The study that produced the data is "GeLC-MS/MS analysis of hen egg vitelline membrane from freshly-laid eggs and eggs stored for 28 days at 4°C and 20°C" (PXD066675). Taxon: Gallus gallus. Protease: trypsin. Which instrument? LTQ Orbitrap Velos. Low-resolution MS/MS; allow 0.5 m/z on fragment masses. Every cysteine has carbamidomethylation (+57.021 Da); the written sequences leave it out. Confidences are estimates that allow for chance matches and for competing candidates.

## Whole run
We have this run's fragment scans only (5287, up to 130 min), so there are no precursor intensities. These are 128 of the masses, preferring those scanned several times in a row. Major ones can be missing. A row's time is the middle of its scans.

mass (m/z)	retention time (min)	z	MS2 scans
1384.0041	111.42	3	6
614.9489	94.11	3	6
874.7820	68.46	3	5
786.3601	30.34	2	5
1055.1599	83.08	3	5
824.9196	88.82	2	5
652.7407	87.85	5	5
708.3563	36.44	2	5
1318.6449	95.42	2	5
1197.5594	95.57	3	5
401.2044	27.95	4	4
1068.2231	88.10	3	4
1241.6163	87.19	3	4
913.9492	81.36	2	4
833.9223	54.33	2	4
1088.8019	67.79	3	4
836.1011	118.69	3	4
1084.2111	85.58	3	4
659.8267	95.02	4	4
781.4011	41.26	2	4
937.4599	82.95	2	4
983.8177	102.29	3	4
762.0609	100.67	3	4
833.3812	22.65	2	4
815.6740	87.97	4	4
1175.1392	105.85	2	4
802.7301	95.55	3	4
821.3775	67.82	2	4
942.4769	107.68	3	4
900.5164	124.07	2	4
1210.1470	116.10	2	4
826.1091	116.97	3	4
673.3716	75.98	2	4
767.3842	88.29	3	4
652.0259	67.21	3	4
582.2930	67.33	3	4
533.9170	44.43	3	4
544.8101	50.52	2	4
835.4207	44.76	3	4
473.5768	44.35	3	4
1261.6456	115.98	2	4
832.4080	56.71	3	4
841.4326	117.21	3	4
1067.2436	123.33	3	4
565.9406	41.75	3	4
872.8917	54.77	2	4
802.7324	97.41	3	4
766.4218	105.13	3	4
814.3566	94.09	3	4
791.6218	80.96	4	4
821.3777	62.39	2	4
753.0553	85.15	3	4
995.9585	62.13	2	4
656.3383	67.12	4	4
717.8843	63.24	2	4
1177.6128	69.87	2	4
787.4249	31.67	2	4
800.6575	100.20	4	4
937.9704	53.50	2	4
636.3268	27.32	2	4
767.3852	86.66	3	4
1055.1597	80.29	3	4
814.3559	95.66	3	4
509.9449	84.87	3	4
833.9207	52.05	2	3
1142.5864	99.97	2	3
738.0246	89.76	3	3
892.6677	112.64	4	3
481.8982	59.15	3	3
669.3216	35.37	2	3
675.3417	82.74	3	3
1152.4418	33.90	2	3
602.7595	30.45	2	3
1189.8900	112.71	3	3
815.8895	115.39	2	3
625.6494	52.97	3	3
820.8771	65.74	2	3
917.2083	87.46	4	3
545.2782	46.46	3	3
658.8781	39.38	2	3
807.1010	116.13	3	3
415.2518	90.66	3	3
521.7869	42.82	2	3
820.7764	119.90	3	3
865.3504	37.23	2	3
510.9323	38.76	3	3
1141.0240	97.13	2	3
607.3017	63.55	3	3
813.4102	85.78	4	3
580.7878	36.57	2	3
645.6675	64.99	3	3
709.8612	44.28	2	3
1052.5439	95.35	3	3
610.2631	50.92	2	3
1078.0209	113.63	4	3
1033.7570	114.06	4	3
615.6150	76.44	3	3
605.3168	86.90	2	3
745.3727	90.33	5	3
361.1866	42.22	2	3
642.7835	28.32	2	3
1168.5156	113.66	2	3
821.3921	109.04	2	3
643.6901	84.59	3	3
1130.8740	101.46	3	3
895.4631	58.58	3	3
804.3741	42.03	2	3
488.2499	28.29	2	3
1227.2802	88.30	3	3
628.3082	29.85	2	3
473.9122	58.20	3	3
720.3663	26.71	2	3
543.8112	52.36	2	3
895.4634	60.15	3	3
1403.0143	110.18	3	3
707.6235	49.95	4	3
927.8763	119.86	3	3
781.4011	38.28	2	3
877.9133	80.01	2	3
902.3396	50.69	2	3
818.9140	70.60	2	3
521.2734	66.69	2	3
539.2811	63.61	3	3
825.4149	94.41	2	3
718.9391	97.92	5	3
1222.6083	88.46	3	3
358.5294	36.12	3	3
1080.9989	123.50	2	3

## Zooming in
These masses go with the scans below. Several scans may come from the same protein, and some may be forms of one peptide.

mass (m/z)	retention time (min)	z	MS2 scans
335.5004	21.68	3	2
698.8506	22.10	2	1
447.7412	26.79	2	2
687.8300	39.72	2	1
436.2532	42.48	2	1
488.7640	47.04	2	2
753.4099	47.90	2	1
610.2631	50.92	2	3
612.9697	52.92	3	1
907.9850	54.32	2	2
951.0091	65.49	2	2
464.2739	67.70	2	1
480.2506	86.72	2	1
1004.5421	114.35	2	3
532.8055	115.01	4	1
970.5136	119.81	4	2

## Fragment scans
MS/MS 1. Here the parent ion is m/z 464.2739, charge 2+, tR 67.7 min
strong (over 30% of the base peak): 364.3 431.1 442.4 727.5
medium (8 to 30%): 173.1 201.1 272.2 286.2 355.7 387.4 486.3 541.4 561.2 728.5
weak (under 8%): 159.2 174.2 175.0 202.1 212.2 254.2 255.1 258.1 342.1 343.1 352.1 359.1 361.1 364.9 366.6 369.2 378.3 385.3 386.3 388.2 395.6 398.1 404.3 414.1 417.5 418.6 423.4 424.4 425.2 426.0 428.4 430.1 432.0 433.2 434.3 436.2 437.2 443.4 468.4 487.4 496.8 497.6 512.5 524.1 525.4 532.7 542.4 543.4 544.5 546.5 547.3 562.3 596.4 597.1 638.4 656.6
Top candidate: TVWVGLPR
How sure: 99%
From: Alpha-2-macroglobulin like 1 (A2ML1, A0A8V0ZQ48)
Labelled peaks:
727.5 → y6
364.3 → y6++
442.4 → y4
541.4 → y5
486.3 → b4
173.1 → a2
728.5 → y6 isotope
201.1 → b2
387.4 → b3
272.2 → y2
255.1 → y2-NH3
385.3 → y3
468.4 → b4-H2O
542.4 → y5 isotope
543.4 → b5
487.4 → b4 isotope
159.2 → immonium W
443.4 → y4 isotope
388.2 → b3 isotope
386.3 → y3 isotope
544.5 → b5 isotope

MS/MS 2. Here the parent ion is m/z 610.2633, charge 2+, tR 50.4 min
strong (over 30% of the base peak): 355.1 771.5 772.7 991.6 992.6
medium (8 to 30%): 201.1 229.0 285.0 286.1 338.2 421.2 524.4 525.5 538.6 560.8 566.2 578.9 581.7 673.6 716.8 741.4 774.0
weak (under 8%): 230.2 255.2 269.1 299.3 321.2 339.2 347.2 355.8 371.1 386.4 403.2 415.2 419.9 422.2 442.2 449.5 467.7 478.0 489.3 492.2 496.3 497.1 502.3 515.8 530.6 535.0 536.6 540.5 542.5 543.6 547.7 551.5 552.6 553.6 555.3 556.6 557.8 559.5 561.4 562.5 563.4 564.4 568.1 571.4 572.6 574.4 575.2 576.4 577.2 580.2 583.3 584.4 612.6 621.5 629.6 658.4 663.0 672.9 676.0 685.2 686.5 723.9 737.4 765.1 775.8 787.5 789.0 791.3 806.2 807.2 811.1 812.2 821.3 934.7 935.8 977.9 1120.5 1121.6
Top candidate: VEGYCSWYR
How sure: 98%
From: Metalloproteinase inhibitor 3 (TIMP3, P26652)
Labelled peaks:
991.6 → y7
771.5 → y5
992.6 → y7 isotope
772.7 → y5 isotope
229.0 → b2
421.2 → a4
201.1 → a2
560.8 → y8++
338.2 → y2
524.4 → y3
1120.5 → y8

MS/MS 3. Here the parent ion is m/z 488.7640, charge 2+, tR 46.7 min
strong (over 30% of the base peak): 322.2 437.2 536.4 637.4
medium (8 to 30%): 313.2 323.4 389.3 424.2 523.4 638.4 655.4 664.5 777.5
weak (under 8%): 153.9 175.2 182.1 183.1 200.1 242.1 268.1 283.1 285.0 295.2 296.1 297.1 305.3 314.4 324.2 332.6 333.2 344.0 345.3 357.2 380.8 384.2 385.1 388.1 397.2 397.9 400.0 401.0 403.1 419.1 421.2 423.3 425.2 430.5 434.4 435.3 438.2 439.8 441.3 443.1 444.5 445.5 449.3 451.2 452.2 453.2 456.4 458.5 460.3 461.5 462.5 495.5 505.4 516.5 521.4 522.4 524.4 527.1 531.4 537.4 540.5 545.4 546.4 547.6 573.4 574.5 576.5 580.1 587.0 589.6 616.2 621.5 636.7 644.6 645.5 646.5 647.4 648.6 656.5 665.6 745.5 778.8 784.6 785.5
Top candidate: QAIQVDFR
How sure: 99%
From: Alpha-2-macroglobulin like 1 (A2ML1, A0A8V0ZQ48)
Labelled peaks:
322.2 → y2
637.4 → b6-H2O
437.2 → y3
536.4 → y4
664.5 → y5
523.4 → b5-NH3
424.2 → b4-NH3
777.5 → y6
389.3 → y6++
655.4 → b6
313.2 → b3
537.4 → y4 isotope
438.2 → y3 isotope
182.1 → b2-H2O
665.6 → y5 isotope
423.3 → b4-H2O
647.4 → y5-NH3
524.4 → b5-NH3 isotope
425.2 → b4-NH3 isotope
175.2 → y1
522.4 → b5-H2O
295.2 → b3-H2O
656.5 → b6 isotope
305.3 → y2-NH3
441.3 → b4
200.1 → b2

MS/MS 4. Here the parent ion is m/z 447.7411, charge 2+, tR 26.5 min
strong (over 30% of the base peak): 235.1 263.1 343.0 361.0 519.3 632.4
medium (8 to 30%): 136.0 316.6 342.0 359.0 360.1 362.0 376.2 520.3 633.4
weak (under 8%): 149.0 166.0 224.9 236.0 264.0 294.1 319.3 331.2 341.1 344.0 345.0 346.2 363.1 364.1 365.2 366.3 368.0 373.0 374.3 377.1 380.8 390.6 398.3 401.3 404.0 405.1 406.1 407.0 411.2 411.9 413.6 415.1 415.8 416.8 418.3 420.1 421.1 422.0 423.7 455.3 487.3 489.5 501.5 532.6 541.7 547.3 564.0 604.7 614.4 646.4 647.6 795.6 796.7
Top candidate: VYLPQM[+15.9949]K
How sure: 99%
From: Ovalbumin-related protein X (SERPINB14C) (OVALX, A0A8V0YAS0)
Labelled peaks:
632.4 → y5
519.3 → y4
263.1 → b2
235.1 → a2
376.2 → b3
633.4 → y5 isotope
520.3 → y4 isotope
316.6 → y5++
136.0 → immonium Y
398.3 → y6++
795.6 → y6
614.4 → y5-H2O
796.7 → y6 isotope
377.1 → b3 isotope

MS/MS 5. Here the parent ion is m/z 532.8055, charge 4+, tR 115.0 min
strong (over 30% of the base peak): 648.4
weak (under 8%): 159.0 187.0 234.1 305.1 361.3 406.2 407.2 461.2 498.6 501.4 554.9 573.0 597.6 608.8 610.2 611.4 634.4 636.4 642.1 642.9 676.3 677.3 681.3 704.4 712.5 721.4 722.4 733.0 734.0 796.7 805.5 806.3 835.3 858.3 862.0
Top candidate: SVNIHLLFKELLSDITASK
How sure: 99%
From: Ovalbumin-related protein X (SERPINB14C) (OVALX, A0A8V0YAS0)
Labelled peaks:
648.4 → b11++ or y17+++
805.5 → b14++
406.2 → y4
721.4 → y7
681.3 → y18+++
159.0 → a2
610.2 → y16+++
634.4 → y6
187.0 → b2
636.4 → a6
722.4 → y7 isotope
407.2 → y4 isotope

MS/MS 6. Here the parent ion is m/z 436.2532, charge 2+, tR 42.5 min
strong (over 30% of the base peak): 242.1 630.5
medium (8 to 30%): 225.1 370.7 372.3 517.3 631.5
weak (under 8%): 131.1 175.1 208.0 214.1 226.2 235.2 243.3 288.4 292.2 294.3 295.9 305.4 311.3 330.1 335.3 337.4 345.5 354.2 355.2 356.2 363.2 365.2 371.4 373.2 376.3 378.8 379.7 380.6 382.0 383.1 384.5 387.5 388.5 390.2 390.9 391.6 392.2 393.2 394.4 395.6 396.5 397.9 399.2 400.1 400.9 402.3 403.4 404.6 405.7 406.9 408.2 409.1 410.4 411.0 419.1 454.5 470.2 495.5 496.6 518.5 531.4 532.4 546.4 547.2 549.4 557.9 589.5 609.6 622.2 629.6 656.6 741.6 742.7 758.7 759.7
Top candidate: LQLN[+0.9840]NLR
How sure: 98%
From: Ig-like domain-containing protein (A0A8V0XLK0)
Labelled peaks:
630.5 → y5
242.1 → b2
631.5 → y5 isotope
517.3 → y4
225.1 → b2-NH3
355.2 → b3
402.3 → y3
379.7 → y6++
518.5 → y4 isotope
175.1 → y1
214.1 → a2
470.2 → b4
356.2 → b3 isotope

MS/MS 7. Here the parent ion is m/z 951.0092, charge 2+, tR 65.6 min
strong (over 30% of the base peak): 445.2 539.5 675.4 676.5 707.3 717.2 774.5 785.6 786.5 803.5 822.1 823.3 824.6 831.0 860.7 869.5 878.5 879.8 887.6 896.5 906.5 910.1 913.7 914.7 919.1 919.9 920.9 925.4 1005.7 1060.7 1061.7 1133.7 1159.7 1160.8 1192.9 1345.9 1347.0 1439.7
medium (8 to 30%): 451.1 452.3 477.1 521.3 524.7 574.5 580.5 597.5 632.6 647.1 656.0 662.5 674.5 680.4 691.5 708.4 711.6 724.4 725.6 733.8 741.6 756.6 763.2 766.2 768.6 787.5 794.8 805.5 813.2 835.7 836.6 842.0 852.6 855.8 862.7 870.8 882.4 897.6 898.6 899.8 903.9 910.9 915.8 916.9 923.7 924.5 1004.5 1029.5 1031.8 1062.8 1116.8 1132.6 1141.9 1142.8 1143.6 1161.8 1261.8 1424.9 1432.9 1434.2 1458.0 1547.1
Top candidate: QLINSWVEKQTEGQIK
How sure: 99%
From: Ovalbumin-related protein X (SERPINB14C) (OVALX, A0A8V0YAS0)
Labelled peaks:
1060.7 → y9
1159.7 → y10
803.5 → y7
1160.8 → y10 isotope
675.4 → y6
1061.7 → y9 isotope
717.2 → y12++
1347.0 → y11 isotope
1345.9 → y11
676.5 → y6 isotope
1432.9 → y12
580.5 → y10++
574.5 → y5
724.4 → b6-H2O

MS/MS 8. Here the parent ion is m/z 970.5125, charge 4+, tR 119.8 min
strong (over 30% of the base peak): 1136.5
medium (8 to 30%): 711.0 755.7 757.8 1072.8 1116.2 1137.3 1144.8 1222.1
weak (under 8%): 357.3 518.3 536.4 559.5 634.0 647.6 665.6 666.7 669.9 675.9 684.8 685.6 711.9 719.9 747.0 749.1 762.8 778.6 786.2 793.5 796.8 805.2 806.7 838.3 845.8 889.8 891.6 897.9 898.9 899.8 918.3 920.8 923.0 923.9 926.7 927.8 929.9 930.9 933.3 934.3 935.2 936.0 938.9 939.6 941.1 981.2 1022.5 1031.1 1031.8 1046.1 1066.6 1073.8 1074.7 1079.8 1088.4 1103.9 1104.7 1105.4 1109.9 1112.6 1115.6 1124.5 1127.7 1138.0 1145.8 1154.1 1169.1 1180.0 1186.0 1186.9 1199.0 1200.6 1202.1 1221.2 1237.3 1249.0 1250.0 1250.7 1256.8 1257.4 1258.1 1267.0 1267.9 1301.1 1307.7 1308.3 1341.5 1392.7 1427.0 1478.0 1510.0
Top candidate: TASYLEPYDLLTAAVPITDTLYVM[+15.9949]LKIEGQHQLR
How sure: 90%
From: Uromodulin (UMOD, A0A8V0ZX78)
Labelled peaks:
1136.5 → y19++
711.0 → b13-H2O++
757.8 → y19+++
755.7 → b14++
1116.2 → b21-H2O++
1221.2 → y21++
923.0 → y15++
518.3 → b5-H2O

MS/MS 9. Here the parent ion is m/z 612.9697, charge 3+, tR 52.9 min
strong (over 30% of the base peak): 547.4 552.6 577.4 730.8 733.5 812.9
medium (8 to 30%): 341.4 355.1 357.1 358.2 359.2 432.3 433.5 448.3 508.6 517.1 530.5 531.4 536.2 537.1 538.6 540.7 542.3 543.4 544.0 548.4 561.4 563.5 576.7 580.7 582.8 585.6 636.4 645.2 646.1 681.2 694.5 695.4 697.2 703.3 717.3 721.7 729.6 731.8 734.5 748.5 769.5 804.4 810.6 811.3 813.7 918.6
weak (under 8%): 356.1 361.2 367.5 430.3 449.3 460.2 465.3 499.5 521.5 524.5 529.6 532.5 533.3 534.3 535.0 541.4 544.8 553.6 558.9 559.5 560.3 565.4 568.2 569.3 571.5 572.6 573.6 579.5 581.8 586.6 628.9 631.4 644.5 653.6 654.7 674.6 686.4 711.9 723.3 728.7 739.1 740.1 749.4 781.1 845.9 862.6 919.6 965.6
Top candidate: unassigned

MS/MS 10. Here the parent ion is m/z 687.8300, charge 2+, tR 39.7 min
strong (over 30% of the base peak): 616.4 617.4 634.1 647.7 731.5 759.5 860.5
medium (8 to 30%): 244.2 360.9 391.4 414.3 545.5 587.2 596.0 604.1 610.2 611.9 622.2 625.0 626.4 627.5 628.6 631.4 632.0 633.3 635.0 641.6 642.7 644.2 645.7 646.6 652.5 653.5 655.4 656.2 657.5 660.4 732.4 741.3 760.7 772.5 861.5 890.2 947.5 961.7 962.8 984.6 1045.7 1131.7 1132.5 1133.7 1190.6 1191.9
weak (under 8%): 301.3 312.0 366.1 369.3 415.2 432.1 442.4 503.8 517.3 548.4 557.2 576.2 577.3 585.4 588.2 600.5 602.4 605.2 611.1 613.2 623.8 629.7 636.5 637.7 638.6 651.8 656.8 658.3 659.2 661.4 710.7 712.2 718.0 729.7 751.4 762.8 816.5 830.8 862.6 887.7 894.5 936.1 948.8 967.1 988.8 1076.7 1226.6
Top candidate: LAGGDTEDPQFPK
How sure: 99%
From: Sulfhydryl oxidase 1 (QSOX1, Q8JGM4)
Labelled peaks:
616.4 → y5
759.5 → b8
731.5 → y6
617.4 → y5 isotope
860.5 → y7
961.7 → y8
1190.6 → y11
596.0 → y11++
631.4 → y12++
244.2 → y2
1131.7 → b11
391.4 → y3
644.2 → b7
1132.5 → b11 isotope
414.3 → b5
626.4 → b7-H2O
861.5 → y7 isotope
962.8 → y8 isotope
741.3 → b8-H2O
984.6 → b10
732.4 → y6 isotope
1076.7 → y9

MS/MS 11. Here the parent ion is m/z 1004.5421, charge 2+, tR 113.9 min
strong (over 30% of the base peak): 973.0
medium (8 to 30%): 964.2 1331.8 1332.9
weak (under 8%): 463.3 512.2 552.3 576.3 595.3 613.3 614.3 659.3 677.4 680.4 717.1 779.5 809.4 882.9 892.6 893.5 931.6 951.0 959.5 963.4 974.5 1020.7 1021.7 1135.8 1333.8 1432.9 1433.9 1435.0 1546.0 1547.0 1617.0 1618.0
Top candidate: M[+15.9949]PFALTPVDKLVQFMVR
How sure: 99%
From: Uromodulin (UMOD, A0A8V0ZX78)
Labelled peaks:
1331.8 → y11
1332.9 → y11 isotope
882.9 → y15++
1432.9 → y12
1020.7 → y8
1433.9 → y12 isotope
1546.0 → y13
1021.7 → y8 isotope
1617.0 → y14
1618.0 → y14 isotope
892.6 → y7
1547.0 → y13 isotope
779.5 → y6
677.4 → b6
893.5 → y7 isotope
463.3 → b4

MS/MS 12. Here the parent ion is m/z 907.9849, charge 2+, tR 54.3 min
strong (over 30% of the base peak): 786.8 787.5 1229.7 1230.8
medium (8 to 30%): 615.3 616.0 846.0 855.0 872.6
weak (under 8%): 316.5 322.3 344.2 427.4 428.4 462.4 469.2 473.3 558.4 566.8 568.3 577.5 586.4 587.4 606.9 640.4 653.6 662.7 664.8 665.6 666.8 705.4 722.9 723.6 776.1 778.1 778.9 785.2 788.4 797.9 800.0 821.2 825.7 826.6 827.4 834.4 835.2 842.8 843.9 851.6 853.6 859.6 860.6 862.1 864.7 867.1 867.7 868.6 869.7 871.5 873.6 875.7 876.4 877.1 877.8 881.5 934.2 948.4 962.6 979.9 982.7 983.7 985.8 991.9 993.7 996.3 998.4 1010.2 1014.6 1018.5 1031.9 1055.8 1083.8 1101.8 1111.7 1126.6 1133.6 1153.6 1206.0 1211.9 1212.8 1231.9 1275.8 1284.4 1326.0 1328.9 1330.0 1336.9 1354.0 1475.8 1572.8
Top candidate: EIPFVPNQGQKDTITK
How sure: 99%
From: Alpha-2-macroglobulin like 1 (A2ML1, A0A8V0ZQ48)
Labelled peaks:
1229.7 → y11
1230.8 → y11 isotope
786.8 → y14++
615.3 → y11++
872.6 → y8-H2O
586.4 → b5
469.2 → b4-H2O
558.4 → a5
344.2 → y3-NH3
462.4 → y4
1328.9 → y12
577.5 → y5
705.4 → y6
587.4 → b5 isotope
1330.0 → y12 isotope
568.3 → b5-H2O
1475.8 → y13
322.3 → b3-H2O
1572.8 → y14

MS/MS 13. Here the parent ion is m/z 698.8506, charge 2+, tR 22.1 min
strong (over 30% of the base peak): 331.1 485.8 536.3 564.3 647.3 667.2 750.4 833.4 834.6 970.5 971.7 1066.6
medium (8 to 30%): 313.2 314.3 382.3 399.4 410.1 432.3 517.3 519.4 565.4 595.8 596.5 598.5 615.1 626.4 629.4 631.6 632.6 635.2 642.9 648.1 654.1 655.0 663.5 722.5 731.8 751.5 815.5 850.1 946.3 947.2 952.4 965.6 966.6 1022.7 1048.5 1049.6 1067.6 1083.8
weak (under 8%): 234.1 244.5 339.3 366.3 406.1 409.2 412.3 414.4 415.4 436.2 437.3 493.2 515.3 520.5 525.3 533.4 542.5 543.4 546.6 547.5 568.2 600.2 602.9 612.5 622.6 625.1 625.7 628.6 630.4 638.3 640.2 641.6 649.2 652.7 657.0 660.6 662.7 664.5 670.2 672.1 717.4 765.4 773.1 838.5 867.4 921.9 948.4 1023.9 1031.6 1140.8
Top candidate: AGGQIHWSQTPSK
How sure: 99%
From: Alpha-2-macroglobulin like 1 (A2ML1, A0A8V0ZQ48)
Labelled peaks:
970.5 → y8
833.4 → y7
647.3 → y6
564.3 → b6
331.1 → y3
1066.6 → b10
971.7 → y8 isotope
485.8 → y8++
750.4 → b7
1048.5 → b10-H2O
314.3 → b4
432.3 → y4
648.1 → y6 isotope
1049.6 → b10-H2O isotope
565.4 → b6 isotope
751.5 → b7 isotope
1067.6 → b10 isotope
410.1 → b5-NH3
399.4 → a5
965.6 → b9
663.5 → y12++
313.2 → y3-H2O
409.2 → b5-H2O
234.1 → y2

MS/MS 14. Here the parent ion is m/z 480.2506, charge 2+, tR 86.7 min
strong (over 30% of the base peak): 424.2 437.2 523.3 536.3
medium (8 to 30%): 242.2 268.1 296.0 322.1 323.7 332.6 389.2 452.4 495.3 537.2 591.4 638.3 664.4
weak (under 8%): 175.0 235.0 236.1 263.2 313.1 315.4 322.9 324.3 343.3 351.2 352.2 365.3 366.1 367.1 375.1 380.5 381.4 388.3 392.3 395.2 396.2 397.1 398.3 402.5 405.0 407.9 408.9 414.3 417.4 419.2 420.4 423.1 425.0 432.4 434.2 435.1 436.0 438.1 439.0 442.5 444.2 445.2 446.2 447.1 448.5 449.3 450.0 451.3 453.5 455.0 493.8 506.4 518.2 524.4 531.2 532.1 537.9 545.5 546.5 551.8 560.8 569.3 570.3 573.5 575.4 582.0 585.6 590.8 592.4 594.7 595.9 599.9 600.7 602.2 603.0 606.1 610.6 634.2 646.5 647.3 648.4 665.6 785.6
Against scan 3, the neutral mass is about 17.03 Da lighter. Recurring here: that scan's y1, y2, y3, y4, y5 and y6++. Moved by the same mass: scan 3's b3 to 296.0, b4 to 424.2, b6 to 638.3.
Top candidate: [-17.0265]-QAIQVDFR
How sure: 99%
From: Alpha-2-macroglobulin like 1 (A2ML1, A0A8V0ZQ48)
Labelled peaks:
536.3 → y4
437.2 → y3
523.3 → b5
424.2 → b4
322.1 → y2
664.4 → y5
389.2 → y6++
296.0 → b3
537.2 → y4 isotope
332.6 → y5++
268.1 → a3
495.3 → a5
638.3 → b6
323.7 → y5-H2O++
175.0 → y1
438.1 → y3 isotope
647.3 → y5-NH3
396.2 → a4
524.4 → b5 isotope
518.2 → y4-H2O
419.2 → y3-H2O
425.0 → b4 isotope
648.4 → y5-NH3 isotope

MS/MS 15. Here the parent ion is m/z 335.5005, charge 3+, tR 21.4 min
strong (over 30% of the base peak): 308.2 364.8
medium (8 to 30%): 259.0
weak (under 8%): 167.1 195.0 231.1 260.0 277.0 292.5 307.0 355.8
Top candidate: EM[+15.9949]PFHVTK
How sure: 50%
From: Ovalbumin-related protein X (SERPINB14C) (OVALX, A0A8V0YAS0), if the peptide is right
Labelled peaks:
364.8 → y6++
259.0 → b2-H2O
355.8 → y6-H2O++

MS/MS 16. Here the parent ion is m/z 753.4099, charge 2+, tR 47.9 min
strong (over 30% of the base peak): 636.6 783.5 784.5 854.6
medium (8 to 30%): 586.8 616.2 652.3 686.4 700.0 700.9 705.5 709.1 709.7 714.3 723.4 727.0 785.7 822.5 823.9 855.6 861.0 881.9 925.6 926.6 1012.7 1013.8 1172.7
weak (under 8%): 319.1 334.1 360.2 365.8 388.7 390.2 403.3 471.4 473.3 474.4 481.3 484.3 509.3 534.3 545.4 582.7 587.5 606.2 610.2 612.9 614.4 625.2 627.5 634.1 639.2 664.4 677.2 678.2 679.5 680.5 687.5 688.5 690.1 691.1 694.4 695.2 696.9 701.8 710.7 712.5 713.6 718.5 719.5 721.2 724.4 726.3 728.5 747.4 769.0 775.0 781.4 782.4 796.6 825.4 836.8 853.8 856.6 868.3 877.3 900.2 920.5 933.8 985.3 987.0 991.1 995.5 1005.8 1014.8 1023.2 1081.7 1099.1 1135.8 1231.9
Top candidate: SFVCSAAPGGALLKK
How sure: 99%
From: Ig-like domain-containing protein (A0A8V0XLK0)
Labelled peaks:
783.5 → y8
784.5 → y8 isotope
854.6 → y9
636.6 → y13++
1012.7 → y11
1172.7 → y12
700.9 → y14-H2O++
855.6 → y9 isotope
723.4 → b7
586.8 → y12++
925.6 → y10
1013.8 → y11 isotope
686.4 → y7
652.3 → b6
926.6 → y10 isotope
334.1 → b3
687.5 → y7 isotope
724.4 → b7 isotope

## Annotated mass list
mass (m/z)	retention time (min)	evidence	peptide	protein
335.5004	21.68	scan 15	EM[+15.9949]PFHVTK (uncertain)	OVALX, if the peptide is right
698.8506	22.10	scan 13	AGGQIHWSQTPSK	A2ML1
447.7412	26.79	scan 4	VYLPQM[+15.9949]K	OVALX
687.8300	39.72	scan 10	LAGGDTEDPQFPK	QSOX1
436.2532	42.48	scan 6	LQLN[+0.9840]NLR	Ig-like domain-containing protein (A0A8V0XLK0)
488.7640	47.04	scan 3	QAIQVDFR	A2ML1
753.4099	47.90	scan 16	SFVCSAAPGGALLKK	Ig-like domain-containing protein (A0A8V0XLK0)
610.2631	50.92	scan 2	VEGYCSWYR	TIMP3
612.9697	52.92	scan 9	unassigned	-
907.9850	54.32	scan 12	EIPFVPNQGQKDTITK	A2ML1
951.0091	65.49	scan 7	QLINSWVEKQTEGQIK	OVALX
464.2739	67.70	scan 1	TVWVGLPR	A2ML1
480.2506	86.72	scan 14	[-17.0265]-QAIQVDFR	A2ML1
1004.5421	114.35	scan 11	M[+15.9949]PFALTPVDKLVQFMVR	UMOD
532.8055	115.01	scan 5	SVNIHLLFKELLSDITASK	OVALX
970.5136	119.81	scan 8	TASYLEPYDLLTAAVPITDTLYVM[+15.9949]LKIEGQHQLR	UMOD

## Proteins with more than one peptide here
- Scans 1, 3, 12, 13 and 14: 4 peptides of Alpha-2-macroglobulin like 1 (A2ML1, A0A8V0ZQ48). These scans cover residues 45-52, 84-91, 458-473 and 742-754 of its 1028 residues.
- Scans 4, 5 and 7: 3 peptides of Ovalbumin-related protein X (SERPINB14C) (OVALX, A0A8V0YAS0). These scans cover residues 136-154, 203-218 and 340-346 of its 447 residues. Scan 15 may belong here too.
- Scans 6 and 16: 2 peptides of Ig-like domain-containing protein (A0A8V0XLK0). These scans cover residues 100-106 and 213-227 of its 568 residues.
- Scans 8 and 11: 2 peptides of Uromodulin (UMOD, A0A8V0ZX78). These scans cover residues 194-210 and 223-256 of its 419 residues.